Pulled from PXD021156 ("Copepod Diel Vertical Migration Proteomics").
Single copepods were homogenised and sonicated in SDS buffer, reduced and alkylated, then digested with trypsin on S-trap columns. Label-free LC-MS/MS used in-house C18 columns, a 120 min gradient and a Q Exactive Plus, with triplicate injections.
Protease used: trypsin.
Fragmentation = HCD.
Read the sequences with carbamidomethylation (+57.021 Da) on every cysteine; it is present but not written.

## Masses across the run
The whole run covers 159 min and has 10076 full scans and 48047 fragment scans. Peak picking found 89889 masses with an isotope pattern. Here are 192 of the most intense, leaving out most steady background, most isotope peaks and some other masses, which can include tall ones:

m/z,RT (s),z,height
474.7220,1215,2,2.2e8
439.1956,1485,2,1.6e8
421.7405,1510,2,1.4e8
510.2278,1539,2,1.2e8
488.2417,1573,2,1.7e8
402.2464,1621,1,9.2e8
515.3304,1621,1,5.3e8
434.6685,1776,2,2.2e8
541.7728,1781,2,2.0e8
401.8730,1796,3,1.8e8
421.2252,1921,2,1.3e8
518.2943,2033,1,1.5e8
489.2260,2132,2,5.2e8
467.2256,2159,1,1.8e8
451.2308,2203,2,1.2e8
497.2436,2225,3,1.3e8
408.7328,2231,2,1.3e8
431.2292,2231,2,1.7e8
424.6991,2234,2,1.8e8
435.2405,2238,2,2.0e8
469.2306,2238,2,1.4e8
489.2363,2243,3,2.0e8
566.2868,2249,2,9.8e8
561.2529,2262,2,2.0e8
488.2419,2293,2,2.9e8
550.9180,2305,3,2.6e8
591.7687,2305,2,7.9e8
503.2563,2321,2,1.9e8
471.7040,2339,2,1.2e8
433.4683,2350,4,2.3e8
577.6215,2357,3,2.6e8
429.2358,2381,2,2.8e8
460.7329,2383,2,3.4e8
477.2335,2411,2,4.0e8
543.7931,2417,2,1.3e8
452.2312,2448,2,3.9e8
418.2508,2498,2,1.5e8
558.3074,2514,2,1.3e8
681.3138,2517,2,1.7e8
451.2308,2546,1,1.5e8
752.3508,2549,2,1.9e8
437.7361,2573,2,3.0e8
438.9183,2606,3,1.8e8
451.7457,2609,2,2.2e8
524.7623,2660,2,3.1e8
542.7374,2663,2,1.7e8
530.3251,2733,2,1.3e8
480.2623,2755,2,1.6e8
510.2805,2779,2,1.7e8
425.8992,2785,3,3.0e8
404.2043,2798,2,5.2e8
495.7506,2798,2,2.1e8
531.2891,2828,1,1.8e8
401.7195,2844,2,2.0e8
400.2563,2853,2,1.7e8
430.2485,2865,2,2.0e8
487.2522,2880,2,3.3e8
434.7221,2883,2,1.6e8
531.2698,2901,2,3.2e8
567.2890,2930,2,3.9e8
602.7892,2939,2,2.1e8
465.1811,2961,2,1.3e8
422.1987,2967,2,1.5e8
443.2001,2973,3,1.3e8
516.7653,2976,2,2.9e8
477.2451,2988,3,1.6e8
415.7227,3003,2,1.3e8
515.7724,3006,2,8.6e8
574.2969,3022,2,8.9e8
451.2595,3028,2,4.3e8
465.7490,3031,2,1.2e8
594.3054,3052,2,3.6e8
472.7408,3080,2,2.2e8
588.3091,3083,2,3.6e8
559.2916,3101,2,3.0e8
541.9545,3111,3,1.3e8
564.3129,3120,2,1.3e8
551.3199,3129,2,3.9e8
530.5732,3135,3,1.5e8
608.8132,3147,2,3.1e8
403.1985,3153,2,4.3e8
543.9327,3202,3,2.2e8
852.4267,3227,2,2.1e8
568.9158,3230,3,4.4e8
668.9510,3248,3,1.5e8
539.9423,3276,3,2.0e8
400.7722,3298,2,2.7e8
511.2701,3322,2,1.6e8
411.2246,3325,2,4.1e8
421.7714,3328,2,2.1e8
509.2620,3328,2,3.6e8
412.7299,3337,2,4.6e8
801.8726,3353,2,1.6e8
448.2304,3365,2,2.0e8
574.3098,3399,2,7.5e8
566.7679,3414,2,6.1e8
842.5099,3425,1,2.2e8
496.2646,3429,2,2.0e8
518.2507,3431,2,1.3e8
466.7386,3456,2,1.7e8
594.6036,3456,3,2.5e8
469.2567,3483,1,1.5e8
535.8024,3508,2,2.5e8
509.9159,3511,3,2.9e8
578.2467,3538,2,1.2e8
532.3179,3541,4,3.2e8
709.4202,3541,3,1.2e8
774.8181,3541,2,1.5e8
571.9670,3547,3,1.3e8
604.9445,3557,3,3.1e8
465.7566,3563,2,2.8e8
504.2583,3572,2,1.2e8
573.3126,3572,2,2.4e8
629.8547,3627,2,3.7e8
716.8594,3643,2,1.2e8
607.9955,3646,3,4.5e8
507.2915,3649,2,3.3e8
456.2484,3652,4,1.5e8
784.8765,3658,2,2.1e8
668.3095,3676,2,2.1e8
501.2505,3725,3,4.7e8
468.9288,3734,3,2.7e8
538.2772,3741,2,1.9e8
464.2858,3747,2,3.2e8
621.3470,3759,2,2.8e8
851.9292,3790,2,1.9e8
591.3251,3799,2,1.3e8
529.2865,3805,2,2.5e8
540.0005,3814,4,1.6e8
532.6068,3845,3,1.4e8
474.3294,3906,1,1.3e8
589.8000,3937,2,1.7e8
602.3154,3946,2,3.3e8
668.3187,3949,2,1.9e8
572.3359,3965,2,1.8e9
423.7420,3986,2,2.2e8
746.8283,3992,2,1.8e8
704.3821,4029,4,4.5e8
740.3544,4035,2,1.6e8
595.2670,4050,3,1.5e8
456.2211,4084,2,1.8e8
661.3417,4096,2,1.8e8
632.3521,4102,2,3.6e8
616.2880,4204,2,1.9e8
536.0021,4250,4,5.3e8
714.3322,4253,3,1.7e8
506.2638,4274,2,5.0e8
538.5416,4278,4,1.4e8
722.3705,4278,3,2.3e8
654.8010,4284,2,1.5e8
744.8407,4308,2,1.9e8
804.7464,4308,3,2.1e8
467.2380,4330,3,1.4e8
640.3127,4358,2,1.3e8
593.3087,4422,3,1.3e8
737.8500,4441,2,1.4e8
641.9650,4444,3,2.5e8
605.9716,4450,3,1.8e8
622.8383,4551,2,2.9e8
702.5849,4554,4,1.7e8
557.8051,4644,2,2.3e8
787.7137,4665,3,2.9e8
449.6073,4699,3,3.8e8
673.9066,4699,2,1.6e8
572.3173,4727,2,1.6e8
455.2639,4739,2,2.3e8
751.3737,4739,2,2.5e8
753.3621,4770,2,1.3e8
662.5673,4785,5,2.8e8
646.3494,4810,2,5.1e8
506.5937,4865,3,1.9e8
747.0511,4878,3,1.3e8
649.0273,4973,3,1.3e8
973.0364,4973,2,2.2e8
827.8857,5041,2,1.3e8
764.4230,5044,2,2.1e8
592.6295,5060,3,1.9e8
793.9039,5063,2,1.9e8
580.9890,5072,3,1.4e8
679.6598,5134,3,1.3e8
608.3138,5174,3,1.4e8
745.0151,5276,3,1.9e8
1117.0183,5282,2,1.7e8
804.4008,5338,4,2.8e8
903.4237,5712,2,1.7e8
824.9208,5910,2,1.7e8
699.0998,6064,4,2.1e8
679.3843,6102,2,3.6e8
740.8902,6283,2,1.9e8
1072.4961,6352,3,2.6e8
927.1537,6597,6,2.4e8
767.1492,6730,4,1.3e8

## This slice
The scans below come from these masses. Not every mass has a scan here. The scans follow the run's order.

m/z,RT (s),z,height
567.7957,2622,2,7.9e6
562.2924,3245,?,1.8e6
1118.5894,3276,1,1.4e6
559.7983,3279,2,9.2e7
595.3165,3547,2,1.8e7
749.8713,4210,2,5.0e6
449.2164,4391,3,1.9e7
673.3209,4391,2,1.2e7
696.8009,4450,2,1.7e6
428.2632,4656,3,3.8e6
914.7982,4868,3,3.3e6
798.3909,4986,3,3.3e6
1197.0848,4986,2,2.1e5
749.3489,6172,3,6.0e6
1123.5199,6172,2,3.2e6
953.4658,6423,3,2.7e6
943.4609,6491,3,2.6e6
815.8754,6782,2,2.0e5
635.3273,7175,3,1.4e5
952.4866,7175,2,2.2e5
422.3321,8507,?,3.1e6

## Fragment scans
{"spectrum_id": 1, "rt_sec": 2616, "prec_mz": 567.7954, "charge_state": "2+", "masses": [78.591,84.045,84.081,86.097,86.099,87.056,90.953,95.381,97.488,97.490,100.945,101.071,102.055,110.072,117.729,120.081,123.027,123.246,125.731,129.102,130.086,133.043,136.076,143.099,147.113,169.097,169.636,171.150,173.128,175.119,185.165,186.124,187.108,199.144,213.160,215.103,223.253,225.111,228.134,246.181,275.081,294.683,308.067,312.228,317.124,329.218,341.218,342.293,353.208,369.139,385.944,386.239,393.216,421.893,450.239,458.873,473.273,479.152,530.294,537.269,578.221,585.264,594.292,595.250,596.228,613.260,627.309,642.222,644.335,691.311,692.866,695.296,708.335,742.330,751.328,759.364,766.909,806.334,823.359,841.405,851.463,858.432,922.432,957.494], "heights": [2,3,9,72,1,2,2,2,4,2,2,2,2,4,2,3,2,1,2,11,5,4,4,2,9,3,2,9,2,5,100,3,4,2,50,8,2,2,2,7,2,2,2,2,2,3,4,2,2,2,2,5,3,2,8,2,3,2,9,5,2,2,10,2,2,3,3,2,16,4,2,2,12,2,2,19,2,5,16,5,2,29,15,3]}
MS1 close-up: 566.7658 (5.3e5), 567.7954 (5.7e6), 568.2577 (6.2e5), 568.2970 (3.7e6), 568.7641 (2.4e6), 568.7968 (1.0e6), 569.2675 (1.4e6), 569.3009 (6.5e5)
Candidates, best first:
1. LVVDNGSGM[+15.9949]VK - 0.99
Fragment assignments: 147.113: y1, 246.181: y2, 393.216: y3, 450.239: y4, 537.269: y5, 594.292: y6, 708.335: y7, 823.359: y8, 922.432: y9, 213.160: b2, 312.228: b3, 129.102: y1-H2O, 130.086: y1-NH3, 329.218: y3-CH4SO, 386.239: y4-CH4SO, 473.273: y5-CH4SO, 530.294: y6-CH4SO, 644.335: y7-CH4SO, 691.311: y7-NH3, 759.364: y8-CH4SO, 806.334: y8-NH3, 858.432: y9-CH4SO, 957.494: y10-CH4SO, 185.165: a2, 171.150: int VV-CO, 187.108: int VD-CO, 199.144: int VV, 215.103: int VD, 84.081: K-NH3 immonium, 86.097: L/I immonium, 87.056: N immonium

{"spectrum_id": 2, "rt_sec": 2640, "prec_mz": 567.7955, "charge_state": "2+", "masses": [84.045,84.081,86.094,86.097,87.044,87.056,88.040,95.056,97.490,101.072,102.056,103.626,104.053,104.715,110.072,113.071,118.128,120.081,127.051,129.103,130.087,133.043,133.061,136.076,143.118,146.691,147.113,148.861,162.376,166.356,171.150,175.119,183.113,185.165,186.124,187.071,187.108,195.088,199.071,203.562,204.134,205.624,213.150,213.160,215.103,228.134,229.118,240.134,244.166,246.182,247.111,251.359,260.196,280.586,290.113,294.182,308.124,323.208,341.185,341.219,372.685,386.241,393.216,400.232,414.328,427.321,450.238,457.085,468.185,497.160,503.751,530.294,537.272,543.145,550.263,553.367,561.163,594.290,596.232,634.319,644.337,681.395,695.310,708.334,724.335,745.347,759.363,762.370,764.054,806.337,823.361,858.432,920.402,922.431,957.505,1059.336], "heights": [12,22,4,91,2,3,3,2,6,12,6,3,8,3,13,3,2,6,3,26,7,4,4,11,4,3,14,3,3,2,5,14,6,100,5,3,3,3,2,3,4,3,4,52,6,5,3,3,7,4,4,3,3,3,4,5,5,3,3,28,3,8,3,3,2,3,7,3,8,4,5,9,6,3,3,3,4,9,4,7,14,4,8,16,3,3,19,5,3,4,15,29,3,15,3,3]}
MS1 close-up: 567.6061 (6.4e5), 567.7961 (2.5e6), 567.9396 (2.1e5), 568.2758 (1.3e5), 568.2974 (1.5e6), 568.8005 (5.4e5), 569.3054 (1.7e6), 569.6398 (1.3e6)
Same precursor as scan 1 and at about the same time. Shared peaks include that scan's y2, y3, y4, y5, y6, y7, y8 and y9.
Candidates, best first:
1. LVVDNGSGM[+15.9949]VK - 0.99
Fragment assignments: 147.113: y1, 246.182: y2, 393.216: y3, 450.238: y4, 537.272: y5, 594.290: y6, 708.334: y7, 823.361: y8, 922.431: y9, 213.160: b2, 129.103: y1-H2O, 130.087: y1-NH3, 386.241: y4-CH4SO, 530.294: y6-CH4SO, 644.337: y7-CH4SO, 759.363: y8-CH4SO, 806.337: y8-NH3, 858.432: y9-CH4SO, 957.505: y10-CH4SO, 185.165: a2, 187.108: int VD-CO, 215.103: int VD, 247.111: int M[+15.9949]V, 84.081: K-NH3 immonium, 86.097: L/I immonium, 87.056: N immonium, 88.040: D immonium, 104.053: M immonium

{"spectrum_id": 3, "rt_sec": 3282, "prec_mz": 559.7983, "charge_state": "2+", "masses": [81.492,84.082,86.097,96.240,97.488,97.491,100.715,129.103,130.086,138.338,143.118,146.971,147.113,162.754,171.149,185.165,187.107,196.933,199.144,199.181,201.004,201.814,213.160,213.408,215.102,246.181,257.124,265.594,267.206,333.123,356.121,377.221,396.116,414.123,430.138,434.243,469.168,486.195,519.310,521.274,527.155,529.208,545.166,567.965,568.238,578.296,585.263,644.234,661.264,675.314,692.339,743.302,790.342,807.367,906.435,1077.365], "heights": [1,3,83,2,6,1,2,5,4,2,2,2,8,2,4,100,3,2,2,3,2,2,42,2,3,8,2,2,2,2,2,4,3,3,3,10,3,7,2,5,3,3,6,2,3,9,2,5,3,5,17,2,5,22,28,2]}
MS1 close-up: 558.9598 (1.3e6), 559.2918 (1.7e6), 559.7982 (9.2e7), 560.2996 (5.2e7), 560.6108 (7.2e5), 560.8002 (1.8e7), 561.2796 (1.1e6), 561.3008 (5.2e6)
Relative to scan 1, this peptide measures about 15.99 Da lighter. Shared peaks include that scan's b2, y1 and y2. Moved by the same mass: that scan's y3 to 377.221, y4 to 434.243, y5 to 521.274, y6 to 578.296, y7 to 692.339.
Candidates, best first:
1. LVVDNGSGMVK - 0.99
Fragment assignments: 147.113: y1, 246.181: y2, 377.221: y3, 434.243: y4, 521.274: y5, 578.296: y6, 692.339: y7, 807.367: y8, 906.435: y9, 213.160: b2, 129.103: y1-H2O, 130.086: y1-NH3, 675.314: y7-NH3, 790.342: y8-NH3, 185.165: a2, 171.149: int VV-CO, 187.107: int VD-CO, 199.144: int VV, 215.102: int VD, 333.123: int GSGM, 84.082: K-NH3 immonium, 86.097: L/I immonium

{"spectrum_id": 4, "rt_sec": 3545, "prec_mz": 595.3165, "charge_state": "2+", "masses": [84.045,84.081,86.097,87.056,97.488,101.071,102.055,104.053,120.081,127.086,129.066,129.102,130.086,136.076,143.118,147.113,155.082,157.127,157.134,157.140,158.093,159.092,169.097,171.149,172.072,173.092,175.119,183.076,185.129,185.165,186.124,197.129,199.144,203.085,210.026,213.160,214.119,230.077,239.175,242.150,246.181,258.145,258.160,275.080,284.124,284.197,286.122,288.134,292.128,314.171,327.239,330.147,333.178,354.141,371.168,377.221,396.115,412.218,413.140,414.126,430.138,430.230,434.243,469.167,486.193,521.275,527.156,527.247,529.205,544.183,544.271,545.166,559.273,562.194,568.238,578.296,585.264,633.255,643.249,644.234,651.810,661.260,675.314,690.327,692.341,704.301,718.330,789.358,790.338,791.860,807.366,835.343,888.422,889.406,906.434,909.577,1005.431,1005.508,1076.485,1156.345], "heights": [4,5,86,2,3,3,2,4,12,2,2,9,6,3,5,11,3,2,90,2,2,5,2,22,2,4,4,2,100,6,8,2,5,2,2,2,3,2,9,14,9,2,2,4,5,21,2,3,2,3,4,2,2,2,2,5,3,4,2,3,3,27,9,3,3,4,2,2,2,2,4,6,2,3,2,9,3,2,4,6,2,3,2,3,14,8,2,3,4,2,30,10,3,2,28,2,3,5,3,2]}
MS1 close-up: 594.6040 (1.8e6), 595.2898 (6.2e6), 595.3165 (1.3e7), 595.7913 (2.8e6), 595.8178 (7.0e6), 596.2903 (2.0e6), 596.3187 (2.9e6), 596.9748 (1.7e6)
Against scan 3, this peptide measures about 71.04 Da heavier. Recurring here: scan 3's y2, y3, y4, y5, y6, y7, y8 and y9. Moved by the same mass: scan 3's b2 to 284.197 (b3 here).
Candidates, best first:
1. ALVVDNGSGMVK - 0.99
Fragment assignments: 147.113: y1, 246.181: y2, 377.221: y3, 434.243: y4, 521.275: y5, 578.296: y6, 692.341: y7, 807.366: y8, 906.434: y9, 1005.508: y10, 185.129: b2, 284.197: b3, 129.102: y1-H2O, 130.086: y1-NH3, 675.314: y7-NH3, 789.358: y8-H2O, 790.338: y8-NH3, 888.422: y9-H2O, 889.406: y9-NH3, 157.134: a2, 171.149: int VV-CO, 172.072: int NG, 185.165: int LV-CO, 199.144: int VV, 213.160: int LV, 230.077: int DN, 314.171: int VVD, 84.081: K-NH3 immonium, 86.097: L/I immonium, 87.056: N immonium, 104.053: M immonium

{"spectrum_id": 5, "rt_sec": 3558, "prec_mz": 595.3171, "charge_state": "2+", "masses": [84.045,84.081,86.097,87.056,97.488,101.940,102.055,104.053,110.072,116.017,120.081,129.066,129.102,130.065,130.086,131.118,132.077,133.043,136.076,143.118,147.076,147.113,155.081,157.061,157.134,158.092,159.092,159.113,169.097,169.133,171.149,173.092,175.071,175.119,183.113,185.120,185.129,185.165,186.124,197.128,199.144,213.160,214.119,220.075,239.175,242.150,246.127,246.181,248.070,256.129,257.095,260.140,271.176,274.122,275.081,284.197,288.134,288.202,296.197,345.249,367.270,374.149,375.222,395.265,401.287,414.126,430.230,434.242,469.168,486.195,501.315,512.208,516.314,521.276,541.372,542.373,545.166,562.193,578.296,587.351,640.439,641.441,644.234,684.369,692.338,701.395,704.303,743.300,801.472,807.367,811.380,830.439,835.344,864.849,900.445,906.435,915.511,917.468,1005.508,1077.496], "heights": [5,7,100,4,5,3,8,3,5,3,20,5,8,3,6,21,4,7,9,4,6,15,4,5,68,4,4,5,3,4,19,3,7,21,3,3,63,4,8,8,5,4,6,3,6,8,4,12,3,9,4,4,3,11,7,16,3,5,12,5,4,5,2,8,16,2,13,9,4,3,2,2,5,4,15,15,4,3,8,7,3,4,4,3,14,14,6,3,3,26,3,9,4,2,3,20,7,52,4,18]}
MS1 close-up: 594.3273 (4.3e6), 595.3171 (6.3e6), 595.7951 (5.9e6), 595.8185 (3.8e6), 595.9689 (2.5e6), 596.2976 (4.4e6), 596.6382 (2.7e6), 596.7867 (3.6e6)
Same precursor as scan 4 and at about the same time. The peaks in common include that scan's y2, y4, y5, y6, y7, y8, y9 and y10.
Candidates, best first:
1. ALVVDNGSGMVK - 0.99
Fragment assignments: 147.113: y1, 246.181: y2, 434.242: y4, 521.276: y5, 578.296: y6, 692.338: y7, 807.367: y8, 906.435: y9, 1005.508: y10, 185.129: b2, 284.197: b3, 129.102: y1-H2O, 130.086: y1-NH3, 157.134: a2, 84.081: K-NH3 immonium, 86.097: L/I immonium, 87.056: N immonium, 104.053: M immonium

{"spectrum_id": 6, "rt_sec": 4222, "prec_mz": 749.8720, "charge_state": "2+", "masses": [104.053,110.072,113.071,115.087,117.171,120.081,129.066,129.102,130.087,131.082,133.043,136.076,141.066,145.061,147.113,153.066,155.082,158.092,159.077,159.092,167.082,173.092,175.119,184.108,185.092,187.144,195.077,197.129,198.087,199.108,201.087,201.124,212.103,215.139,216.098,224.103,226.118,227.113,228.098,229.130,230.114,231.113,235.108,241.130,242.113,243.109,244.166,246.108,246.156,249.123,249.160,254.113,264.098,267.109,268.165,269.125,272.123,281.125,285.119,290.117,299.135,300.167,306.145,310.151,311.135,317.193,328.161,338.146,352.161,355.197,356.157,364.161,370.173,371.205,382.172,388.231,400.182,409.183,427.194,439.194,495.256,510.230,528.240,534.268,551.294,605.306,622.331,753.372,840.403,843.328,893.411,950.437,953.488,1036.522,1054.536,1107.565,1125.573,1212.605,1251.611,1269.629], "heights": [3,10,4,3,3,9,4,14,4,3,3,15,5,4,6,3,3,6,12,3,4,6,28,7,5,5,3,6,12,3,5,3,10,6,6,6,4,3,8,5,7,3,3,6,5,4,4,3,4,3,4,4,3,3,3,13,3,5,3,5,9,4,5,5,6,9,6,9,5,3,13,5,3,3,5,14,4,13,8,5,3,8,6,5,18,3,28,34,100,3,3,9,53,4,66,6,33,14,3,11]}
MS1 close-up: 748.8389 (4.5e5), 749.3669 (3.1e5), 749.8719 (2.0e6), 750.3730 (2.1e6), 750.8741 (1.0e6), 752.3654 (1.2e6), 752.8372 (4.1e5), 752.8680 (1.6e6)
Candidates, best first:
1. AGTGSATLSMAYAAAR - 0.99
Fragment assignments: 175.119: y1, 246.156: y2, 317.193: y3, 388.231: y4, 551.294: y5, 622.331: y6, 753.372: y7, 840.403: y8, 953.488: y9, 1054.536: y10, 1125.573: y11, 1212.605: y12, 1269.629: y13, 129.066: b2, 230.114: b3, 158.092: y1-NH3, 229.130: y2-NH3, 300.167: y3-NH3, 371.205: y4-NH3, 534.268: y5-NH3, 605.306: y6-NH3, 1036.522: y10-H2O, 1107.565: y11-H2O, 1251.611: y13-H2O, 212.103: b3-H2O, 269.125: b4-H2O, 356.157: b5-H2O, 427.194: b6-H2O, 528.240: b7-H2O, 131.082: int GT-CO, 141.066: int GT-H2O, 145.061: int GS, 155.082: int AT-H2O, 159.077: int GT, 173.092: int AT, 187.144: int TL-CO, 197.129: int TL-H2O, 198.087: int GTG-H2O, 201.124: int LS, 215.139: int TL, 216.098: int GTG, 228.098: int TGS-H2O, 235.108: int AY, 246.108: int TGS, 290.117: int SMA, 306.145: int AYA, 104.053: M immonium, 136.076: Y immonium

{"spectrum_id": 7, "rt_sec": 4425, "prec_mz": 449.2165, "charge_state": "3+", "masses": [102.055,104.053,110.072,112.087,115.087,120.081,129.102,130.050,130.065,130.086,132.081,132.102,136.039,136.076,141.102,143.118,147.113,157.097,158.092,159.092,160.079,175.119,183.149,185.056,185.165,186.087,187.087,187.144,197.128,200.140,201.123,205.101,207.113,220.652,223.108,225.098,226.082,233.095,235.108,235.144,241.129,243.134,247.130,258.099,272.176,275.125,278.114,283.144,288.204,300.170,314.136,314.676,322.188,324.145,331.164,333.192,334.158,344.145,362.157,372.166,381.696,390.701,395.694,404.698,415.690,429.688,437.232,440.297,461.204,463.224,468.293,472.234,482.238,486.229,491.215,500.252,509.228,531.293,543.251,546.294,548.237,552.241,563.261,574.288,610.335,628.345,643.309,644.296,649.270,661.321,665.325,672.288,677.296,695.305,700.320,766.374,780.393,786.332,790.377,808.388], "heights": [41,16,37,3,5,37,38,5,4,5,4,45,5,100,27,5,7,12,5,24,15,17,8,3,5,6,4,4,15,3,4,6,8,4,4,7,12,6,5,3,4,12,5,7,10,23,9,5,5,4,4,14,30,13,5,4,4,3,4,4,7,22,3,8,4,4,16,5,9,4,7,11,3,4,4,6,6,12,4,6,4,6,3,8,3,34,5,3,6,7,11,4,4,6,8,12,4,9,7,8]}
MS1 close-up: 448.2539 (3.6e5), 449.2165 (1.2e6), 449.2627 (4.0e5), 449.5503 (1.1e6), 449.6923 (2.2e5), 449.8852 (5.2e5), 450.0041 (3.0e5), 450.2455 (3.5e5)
Candidates, best first:
1. IWHHSFYNEL - 0.99
Fragment assignments: 132.102: y1, 300.170: b2, 437.232: b3, 574.288: b4, 661.321: b5, 331.164: b5^2, 808.388: b6, 404.698: b6^2, 486.229: b7^2, 543.251: b8^2, 243.134: y2-H2O, 643.309: b5-H2O, 790.377: b6-H2O, 395.694: b6-H2O^2, 272.176: a2, 546.294: a4, 780.393: a6, 344.145: int HHS-H2O, 362.157: int HHS, 372.166: int HSF, 461.204: int WHH, 509.228: int HHSF, 548.237: int WHHS, 102.055: E immonium, 110.072: H immonium, 120.081: F immonium, 136.076: Y immonium, 159.092: W immonium

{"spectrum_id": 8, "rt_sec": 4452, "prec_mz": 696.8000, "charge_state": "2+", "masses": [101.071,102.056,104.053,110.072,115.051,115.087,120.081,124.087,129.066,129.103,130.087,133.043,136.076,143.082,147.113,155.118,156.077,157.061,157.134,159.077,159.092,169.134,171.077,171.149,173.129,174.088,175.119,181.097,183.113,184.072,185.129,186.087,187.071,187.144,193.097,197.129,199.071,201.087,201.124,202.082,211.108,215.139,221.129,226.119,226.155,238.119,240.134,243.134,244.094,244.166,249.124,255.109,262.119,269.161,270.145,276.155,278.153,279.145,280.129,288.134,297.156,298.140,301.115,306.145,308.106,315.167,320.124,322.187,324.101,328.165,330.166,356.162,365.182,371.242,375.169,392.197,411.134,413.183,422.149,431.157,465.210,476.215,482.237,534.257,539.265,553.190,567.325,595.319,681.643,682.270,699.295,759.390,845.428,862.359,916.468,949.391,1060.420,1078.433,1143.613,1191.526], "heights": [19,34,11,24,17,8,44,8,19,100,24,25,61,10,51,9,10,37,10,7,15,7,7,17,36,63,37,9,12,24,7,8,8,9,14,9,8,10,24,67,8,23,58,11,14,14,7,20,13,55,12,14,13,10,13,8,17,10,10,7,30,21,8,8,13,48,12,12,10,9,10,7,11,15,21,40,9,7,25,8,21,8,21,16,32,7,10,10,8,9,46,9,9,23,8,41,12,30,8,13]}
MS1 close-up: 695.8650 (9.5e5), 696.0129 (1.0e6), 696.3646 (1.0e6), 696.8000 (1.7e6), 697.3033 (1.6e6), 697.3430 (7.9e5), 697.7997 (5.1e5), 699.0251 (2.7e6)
Candidates, best first:
1. NSLESYCFNMK - 0.99
Fragment assignments: 147.113: y1, 278.153: y2, 392.197: y3, 539.265: y4, 699.295: y5, 862.359: y6, 949.391: y7, 1078.433: y8, 1191.526: y9, 202.082: b2, 315.167: b3, 129.103: y1-H2O, 130.087: y1-NH3, 375.169: y3-NH3, 682.270: y5-NH3, 1060.420: y8-H2O, 184.072: b2-H2O, 297.156: b3-H2O, 298.140: b3-NH3, 174.088: a2, 330.166: int SLE, 411.134: int SYC, 422.149: int CFN, 553.190: int CFNM, 102.056: E immonium, 104.053: M immonium, 120.081: F immonium, 133.043: C(cam) immonium, 136.076: Y immonium

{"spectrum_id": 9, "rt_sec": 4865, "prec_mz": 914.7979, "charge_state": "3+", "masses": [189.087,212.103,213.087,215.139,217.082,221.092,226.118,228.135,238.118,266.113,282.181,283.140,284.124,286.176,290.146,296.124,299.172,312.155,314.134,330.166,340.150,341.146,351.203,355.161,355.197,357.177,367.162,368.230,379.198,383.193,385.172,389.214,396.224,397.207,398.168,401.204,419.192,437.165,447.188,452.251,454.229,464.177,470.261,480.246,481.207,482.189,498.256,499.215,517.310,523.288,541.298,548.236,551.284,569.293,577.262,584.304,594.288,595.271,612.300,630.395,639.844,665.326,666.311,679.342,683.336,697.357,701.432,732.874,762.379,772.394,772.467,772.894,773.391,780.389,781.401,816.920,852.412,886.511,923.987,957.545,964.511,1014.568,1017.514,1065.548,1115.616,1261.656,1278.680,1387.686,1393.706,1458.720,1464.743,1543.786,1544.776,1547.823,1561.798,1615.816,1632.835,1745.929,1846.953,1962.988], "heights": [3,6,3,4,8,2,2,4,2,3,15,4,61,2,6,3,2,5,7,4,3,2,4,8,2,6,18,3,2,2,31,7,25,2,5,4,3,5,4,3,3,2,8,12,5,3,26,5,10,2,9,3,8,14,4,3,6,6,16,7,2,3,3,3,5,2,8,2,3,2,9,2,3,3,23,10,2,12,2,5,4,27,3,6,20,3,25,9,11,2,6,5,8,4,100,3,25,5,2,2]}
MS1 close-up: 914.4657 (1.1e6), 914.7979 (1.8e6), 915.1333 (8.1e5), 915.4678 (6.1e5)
Candidates, best first:
1. TDPALNPADTLAPADYTGANAALKVDR picked at isotope +1 - 0.98
Fragment assignments: 290.146: y2, 389.214: y3, 517.310: y4, 630.395: y5, 701.432: y6, 772.467: y7, 886.511: y8, 957.545: y9, 1014.568: y10, 1115.616: y11, 1278.680: y12, 639.844: y12^2, 1393.706: y13, 697.357: y13^2, 1464.743: y14, 732.874: y14^2, 1561.798: y15, 781.401: y15^2, 1632.835: y16, 816.920: y16^2, 1745.929: y17, 1846.953: y18, 923.987: y18^2, 1065.548: y21^2, 217.082: b2, 314.134: b3, 385.172: b4, 498.256: b5, 612.300: b6, 780.389: b8, 1261.656: y12-NH3, 1543.786: y15-H2O, 1544.776: y15-NH3, 772.394: y15-H2O^2, 772.894: y15-NH3^2, 1615.816: y16-NH3, 296.124: b3-H2O, 367.162: b4-H2O, 480.246: b5-H2O, 594.288: b6-H2O, 595.271: b6-NH3, 762.379: b8-H2O, 189.087: a2, 357.177: a4, 470.261: a5, 584.304: a6, 212.103: int NP, 213.087: int DP, 215.139: int TL, 228.135: int LN, 282.181: int PAL, 283.140: int NPA, 284.124: int DPA, 286.176: int TLA, 299.172: int ALN, 312.155: int DTL-H2O, 330.166: int DTL, 355.161: int APAD, 396.224: int PALN, 397.207: int DPAL, 398.168: int NPAD, 401.204: int ADTL, 437.165: int DYTG, 447.188: int PADY, 548.236: int PADYT, 569.293: int PADTLA, 773.391: y15-NH3^2 isotope

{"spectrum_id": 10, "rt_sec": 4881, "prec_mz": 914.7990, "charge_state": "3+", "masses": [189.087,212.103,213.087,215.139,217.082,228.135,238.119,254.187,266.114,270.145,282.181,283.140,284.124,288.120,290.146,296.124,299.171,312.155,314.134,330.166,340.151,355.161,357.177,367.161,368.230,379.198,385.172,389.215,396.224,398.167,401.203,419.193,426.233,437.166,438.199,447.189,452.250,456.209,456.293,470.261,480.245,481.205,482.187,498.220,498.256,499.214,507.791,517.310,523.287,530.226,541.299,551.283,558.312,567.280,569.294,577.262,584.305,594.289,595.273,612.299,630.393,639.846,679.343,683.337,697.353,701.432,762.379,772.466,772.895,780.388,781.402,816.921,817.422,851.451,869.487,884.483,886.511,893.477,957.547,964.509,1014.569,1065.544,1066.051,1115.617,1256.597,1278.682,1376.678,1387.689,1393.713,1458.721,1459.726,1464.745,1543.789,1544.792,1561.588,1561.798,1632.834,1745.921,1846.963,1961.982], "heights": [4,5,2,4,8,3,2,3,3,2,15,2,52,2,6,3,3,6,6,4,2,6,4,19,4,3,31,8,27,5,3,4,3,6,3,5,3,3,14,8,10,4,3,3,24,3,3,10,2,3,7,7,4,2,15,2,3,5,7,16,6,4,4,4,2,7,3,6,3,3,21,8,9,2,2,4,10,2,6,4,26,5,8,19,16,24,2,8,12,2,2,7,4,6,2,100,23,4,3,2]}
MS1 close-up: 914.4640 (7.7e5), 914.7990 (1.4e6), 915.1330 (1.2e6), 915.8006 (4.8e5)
Candidates, best first:
1. TDPALNPADTLAPADYTGANAALKVDR picked at isotope +1 - 0.99
Fragment assignments: 290.146: y2, 389.215: y3, 517.310: y4, 630.393: y5, 701.432: y6, 772.466: y7, 886.511: y8, 957.547: y9, 1014.569: y10, 507.791: y10^2, 1115.617: y11, 558.312: y11^2, 1278.682: y12, 639.846: y12^2, 1393.713: y13, 697.353: y13^2, 1464.745: y14, 1561.798: y15, 781.402: y15^2, 1632.834: y16, 816.921: y16^2, 1745.921: y17, 1846.963: y18, 1961.982: y19, 1065.544: y21^2, 217.082: b2, 314.134: b3, 385.172: b4, 498.256: b5, 612.299: b6, 780.388: b8, 869.487: y8-NH3, 1376.678: y13-NH3, 1543.789: y15-H2O, 772.895: y15-NH3^2, 296.124: b3-H2O, 367.161: b4-H2O, 480.245: b5-H2O, 594.289: b6-H2O, 595.273: b6-NH3, 762.379: b8-H2O, 189.087: a2, 357.177: a4, 470.261: a5, 584.305: a6, 212.103: int NP, 213.087: int DP, 215.139: int TL, 228.135: int LN, 282.181: int PAL, 283.140: int NPA, 284.124: int DPA, 288.120: int ADT, 299.171: int ALN, 312.155: int DTL-H2O, 330.166: int DTL, 355.161: int APAD, 396.224: int PALN, 398.167: int NPAD, 401.203: int ADTL, 437.166: int DYTG, 447.189: int PADY, 569.294: int PADTLA, 817.422: y16^2 isotope, 1066.051: y21^2 isotope, 1544.792: y15-H2O isotope

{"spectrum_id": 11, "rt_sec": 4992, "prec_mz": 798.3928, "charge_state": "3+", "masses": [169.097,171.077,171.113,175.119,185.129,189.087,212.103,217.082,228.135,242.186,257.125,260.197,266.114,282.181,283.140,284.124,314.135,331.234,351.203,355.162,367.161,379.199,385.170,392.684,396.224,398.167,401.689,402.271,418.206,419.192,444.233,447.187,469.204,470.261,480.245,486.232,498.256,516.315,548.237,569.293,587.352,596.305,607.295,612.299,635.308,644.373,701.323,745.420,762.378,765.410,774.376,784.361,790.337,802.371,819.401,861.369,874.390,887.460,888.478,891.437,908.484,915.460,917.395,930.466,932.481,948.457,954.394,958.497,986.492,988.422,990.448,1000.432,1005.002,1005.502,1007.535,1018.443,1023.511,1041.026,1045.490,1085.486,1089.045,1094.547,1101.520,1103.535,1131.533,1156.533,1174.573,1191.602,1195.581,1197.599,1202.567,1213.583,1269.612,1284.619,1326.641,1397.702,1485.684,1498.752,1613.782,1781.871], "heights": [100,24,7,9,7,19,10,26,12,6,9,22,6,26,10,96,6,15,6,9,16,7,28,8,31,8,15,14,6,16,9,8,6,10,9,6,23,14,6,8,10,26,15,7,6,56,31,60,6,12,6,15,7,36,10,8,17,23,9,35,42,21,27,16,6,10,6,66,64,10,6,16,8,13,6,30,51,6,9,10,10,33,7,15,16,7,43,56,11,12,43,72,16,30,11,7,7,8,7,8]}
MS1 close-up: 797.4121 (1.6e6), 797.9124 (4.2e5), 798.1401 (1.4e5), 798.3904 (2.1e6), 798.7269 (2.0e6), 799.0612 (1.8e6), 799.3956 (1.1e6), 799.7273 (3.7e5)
Candidates, best first:
1. TDPALNPADTLAPADYTGANAALK plus a sodium ion in place of a proton (+21.982 Da), site not determined - 0.90
Fragment assignments: 260.197: y2, 331.234: y3, 402.271: y4, 516.315: y5, 587.352: y6, 644.373: y7, 745.420: y8, 908.484: y9, 1023.511: y10, 1094.547: y11, 1191.602: y12, 596.305: y12^2, 1613.782: y16, 1781.871: y18, 891.437: y18^2, 948.457: y19^2, 1005.002: y20^2, 1089.045: y22^2, 217.082: b2, 314.135: b3, 385.170: b4, 498.256: b5, 612.299: b6, 917.395: b9, 1018.443: b10, 1131.533: b11, 1202.567: b12, 1485.684: b15, 242.186: y2-H2O, 1005.502: y10-H2O, 1174.573: y12-NH3, 367.161: b4-H2O, 480.245: b5-H2O, 762.378: b8-H2O, 1000.432: b10-H2O, 189.087: a2, 470.261: a5, 990.448: a10, 1103.535: a11, 169.097: int PA, 185.129: int AL, 212.103: int NP, 228.135: int LN, 257.125: int ANA, 282.181: int PAL, 283.140: int NPA, 284.124: int DPA, 355.162: int APAD, 396.224: int PALN, 447.187: int PADY, 548.237: int PADYT

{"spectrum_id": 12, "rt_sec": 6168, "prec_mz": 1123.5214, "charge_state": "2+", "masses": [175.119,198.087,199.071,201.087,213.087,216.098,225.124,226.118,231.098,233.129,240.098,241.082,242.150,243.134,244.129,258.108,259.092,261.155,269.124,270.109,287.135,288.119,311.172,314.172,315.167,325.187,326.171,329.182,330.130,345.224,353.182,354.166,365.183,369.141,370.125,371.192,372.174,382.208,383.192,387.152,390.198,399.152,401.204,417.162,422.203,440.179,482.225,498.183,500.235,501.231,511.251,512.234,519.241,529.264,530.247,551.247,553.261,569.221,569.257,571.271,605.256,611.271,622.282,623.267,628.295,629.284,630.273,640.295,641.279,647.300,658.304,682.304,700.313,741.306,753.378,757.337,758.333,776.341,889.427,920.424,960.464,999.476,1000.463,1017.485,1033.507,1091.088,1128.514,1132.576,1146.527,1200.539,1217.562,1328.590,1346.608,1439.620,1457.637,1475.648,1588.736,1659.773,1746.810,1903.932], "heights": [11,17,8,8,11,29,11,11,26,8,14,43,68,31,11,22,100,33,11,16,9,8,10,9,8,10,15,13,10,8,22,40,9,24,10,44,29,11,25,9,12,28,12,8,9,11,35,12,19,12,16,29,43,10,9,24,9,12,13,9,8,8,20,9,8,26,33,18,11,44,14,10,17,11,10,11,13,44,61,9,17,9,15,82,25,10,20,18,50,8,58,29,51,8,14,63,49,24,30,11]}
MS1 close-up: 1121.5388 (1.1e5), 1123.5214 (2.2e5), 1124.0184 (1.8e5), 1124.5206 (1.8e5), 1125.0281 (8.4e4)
Candidates, best first:
1. EELQAALEEAEAALEQEENK picked at isotope +2 - 0.90
Fragment assignments: 261.155: y2, 390.198: y3, 519.241: y4, 647.300: y5, 776.341: y6, 889.427: y7, 960.464: y8, 259.092: b2, 372.174: b3, 500.235: b4, 571.271: b5, 244.129: y2-NH3, 501.231: y4-H2O, 629.284: y5-H2O, 630.273: y5-NH3, 758.333: y6-H2O, 241.082: b2-H2O, 354.166: b3-H2O, 482.225: b4-H2O, 553.261: b5-H2O, 231.098: a2, 314.172: int ALE, 330.130: int EEA, 353.182: int ELQ-H2O, 369.141: int EQE-H2O, 371.192: int ELQ, 387.152: int EQE

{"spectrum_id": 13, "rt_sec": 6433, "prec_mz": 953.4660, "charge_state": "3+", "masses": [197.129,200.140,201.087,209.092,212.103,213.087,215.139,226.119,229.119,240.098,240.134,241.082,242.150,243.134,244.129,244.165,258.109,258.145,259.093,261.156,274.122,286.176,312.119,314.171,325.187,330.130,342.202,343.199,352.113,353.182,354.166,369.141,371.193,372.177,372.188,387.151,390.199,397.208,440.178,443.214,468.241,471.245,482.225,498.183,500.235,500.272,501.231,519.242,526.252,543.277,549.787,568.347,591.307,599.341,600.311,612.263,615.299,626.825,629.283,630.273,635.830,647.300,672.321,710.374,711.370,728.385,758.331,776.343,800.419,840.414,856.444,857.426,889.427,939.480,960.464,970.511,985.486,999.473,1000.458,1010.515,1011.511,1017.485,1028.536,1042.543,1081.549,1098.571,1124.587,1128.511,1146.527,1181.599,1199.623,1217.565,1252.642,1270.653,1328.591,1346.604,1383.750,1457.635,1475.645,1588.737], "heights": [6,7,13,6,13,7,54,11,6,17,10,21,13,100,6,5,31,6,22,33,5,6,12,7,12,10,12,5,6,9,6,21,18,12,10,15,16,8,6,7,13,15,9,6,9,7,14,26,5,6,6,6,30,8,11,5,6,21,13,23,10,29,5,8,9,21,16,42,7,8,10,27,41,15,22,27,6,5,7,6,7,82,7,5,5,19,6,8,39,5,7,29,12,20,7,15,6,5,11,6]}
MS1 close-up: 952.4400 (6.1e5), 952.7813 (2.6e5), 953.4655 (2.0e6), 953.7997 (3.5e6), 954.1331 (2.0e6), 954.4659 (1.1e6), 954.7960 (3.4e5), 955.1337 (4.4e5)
Candidates, best first:
1. LELEKEELQ[+0.9840]AALEEAEAALEQEENK picked at isotope +1 - 0.75
2. LELEKEELQAALEEAEAALEQEENK picked at isotope +2 - 0.10
Fragment assignments for the first candidate: 261.156: y2, 390.199: y3, 519.242: y4, 647.300: y5, 776.343: y6, 889.427: y7, 960.464: y8, 243.134: b2, 244.129: y2-NH3, 372.188: y3-H2O, 501.231: y4-H2O, 630.273: y5-NH3, 758.331: y6-H2O, 215.139: a2, 312.119: int EEA-H2O, 314.171: int LQ[+0.9840]A, 330.130: int EEA, 353.182: int LEQ-H2O, 354.166: int ELE-H2O, 369.141: int EQE-H2O, 371.193: int LEQ, 372.177: int ELE, 387.151: int EQE, 443.214: int ELQ[+0.9840]A, 500.235: int LEQE, 500.272: int ELEK

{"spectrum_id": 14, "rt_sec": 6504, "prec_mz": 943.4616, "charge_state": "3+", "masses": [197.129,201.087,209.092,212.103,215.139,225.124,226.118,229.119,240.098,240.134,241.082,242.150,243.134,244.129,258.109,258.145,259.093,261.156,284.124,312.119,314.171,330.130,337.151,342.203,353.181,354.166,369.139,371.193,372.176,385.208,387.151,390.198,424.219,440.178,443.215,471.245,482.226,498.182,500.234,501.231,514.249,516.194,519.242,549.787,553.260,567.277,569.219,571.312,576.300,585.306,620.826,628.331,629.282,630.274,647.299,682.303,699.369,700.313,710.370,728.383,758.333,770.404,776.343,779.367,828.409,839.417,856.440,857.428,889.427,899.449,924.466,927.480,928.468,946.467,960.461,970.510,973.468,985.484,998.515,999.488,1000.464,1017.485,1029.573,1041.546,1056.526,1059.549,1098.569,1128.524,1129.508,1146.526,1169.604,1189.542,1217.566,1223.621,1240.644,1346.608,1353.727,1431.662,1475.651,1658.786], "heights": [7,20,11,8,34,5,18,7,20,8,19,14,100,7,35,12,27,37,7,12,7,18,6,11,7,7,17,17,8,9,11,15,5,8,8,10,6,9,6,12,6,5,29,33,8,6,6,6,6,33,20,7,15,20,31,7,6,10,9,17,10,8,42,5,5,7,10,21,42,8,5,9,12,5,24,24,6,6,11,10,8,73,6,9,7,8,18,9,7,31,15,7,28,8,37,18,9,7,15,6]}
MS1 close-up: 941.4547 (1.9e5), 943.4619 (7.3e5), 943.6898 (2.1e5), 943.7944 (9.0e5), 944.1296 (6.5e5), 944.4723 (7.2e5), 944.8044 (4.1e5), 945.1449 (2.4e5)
Candidates, best first:
1. LEAEKDELQAALE[+14.0157]E[+14.0157]AEAALEQEENK - 0.25
2. LEAEKDELQAALE[+14.0157]EAE[+14.0157]AALEQEENK - 0.25
3. LEAEKDELQAALEE[+14.0157]AE[+14.0157]AALEQEENK - 0.25
4. LEAEKDELQALAE[+14.0157]E[+14.0157]AEAALEQEENK - 0.05
Fragment assignments for the first candidate: 261.156: y2, 390.198: y3, 519.242: y4, 647.299: y5, 776.343: y6, 889.427: y7, 960.461: y8, 243.134: b2, 314.171: b3, 443.215: b4, 571.312: b5, 928.468: b8, 1056.526: b9, 899.449: b16^2, 244.129: y2-NH3, 501.231: y4-H2O, 630.274: y5-NH3, 758.333: y6-H2O, 225.124: b2-H2O, 215.139: a2, 312.119: int EAE-H2O, 330.130: int EAE, 353.181: int ELQ-H2O, 369.139: int EQE-H2O, 371.193: int ELQ, 385.208: int EAAL, 387.151: int EQE, 471.245: int ALE[+14.0157]E[+14.0157], 500.234: int LEQE, 516.194: int EQEE

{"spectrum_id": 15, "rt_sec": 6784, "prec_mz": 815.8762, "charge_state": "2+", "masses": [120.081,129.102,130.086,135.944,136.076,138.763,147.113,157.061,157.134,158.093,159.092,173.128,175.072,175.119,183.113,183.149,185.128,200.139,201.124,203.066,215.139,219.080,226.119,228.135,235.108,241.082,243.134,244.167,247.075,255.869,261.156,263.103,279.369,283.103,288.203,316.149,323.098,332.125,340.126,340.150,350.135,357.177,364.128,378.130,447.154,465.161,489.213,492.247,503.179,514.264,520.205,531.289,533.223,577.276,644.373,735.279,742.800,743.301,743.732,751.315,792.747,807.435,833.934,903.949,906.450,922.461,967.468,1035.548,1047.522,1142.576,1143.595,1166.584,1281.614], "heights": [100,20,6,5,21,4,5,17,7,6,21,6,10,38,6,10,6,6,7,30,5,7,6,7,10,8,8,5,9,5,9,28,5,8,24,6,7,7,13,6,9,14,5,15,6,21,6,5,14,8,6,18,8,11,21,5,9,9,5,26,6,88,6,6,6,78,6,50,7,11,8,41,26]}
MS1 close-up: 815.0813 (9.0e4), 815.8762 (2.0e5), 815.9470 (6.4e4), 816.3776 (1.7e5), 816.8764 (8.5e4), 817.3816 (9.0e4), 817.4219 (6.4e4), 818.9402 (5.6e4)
Candidates, best first:
1. SDFDMLDYLNELR - 0.99
Fragment assignments: 175.119: y1, 288.203: y2, 531.289: y4, 644.373: y5, 807.435: y6, 922.461: y7, 1035.548: y8, 1166.584: y9, 1281.614: y10, 203.066: b2, 350.135: b3, 465.161: b4, 158.093: y1-NH3, 514.264: y4-NH3, 332.125: b3-H2O, 447.154: b4-H2O, 175.072: a2, 200.139: int LN-CO, 215.139: int EL-CO, 219.080: int DM-CO, 228.135: int LN, 235.108: int DF-CO, 243.134: int EL, 247.075: int DM, 263.103: int DF, 357.177: int LNE, 378.130: int DFD, 120.081: F immonium, 136.076: Y immonium

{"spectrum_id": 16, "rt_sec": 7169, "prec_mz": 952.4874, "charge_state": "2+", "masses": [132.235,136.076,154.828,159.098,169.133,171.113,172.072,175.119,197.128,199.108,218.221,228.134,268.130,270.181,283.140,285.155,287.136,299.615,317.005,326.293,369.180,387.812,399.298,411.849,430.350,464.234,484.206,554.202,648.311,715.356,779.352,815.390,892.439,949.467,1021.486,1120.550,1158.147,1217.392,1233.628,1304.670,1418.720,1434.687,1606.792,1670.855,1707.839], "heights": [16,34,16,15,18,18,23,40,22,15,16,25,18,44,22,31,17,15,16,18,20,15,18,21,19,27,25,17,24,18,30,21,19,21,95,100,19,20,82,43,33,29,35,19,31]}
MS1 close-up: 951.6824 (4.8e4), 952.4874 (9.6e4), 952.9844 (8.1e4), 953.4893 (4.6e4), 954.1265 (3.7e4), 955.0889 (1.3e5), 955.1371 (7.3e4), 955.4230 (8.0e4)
Candidates, best first:
1. VPTSTNALVELMNMVER - 0.99
Fragment assignments: 175.119: y1, 648.311: y5, 779.352: y6, 892.439: y7, 1021.486: y8, 1120.550: y9, 1233.628: y10, 1304.670: y11, 1418.720: y12, 1606.792: y14, 1707.839: y15, 197.128: b2, 287.136: y2-NH3, 169.133: a2, 270.181: a3, 171.113: int PT-CO, 199.108: int PT

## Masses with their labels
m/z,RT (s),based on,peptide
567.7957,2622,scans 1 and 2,LVVDNGSGM[+15.9949]VK
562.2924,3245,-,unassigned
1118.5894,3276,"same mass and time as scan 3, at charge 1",LVVDNGSGMVK
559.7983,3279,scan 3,LVVDNGSGMVK
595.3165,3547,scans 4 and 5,ALVVDNGSGMVK
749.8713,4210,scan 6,AGTGSATLSMAYAAAR
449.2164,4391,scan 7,IWHHSFYNEL
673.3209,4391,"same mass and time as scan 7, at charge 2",IWHHSFYNEL
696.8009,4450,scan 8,NSLESYCFNMK
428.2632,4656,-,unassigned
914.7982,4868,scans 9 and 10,TDPALNPADTLAPADYTGANAALKVDR picked at isotope +1
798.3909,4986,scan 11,TDPALNPADTLAPADYTGANAALK with a sodium ion in place of a proton (+21.982 Da) (unlocalised)
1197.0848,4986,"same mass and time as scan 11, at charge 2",TDPALNPADTLAPADYTGANAALK with a sodium ion in place of a proton (+21.982 Da); the site is not settled
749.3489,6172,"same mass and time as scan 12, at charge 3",EELQAALEEAEAALEQEENK picked at isotope +2
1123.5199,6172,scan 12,EELQAALEEAEAALEQEENK picked at isotope +2
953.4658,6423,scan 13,LELEKEELQ[+0.9840]AALEEAEAALEQEENK picked at isotope +1 (uncertain)
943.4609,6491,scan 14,LEAEKDELQAALE[+14.0157]E[+14.0157]AEAALEQEENK (only a guess)
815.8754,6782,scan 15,SDFDMLDYLNELR
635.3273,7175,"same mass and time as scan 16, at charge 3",VPTSTNALVELMNMVER
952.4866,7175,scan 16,VPTSTNALVELMNMVER
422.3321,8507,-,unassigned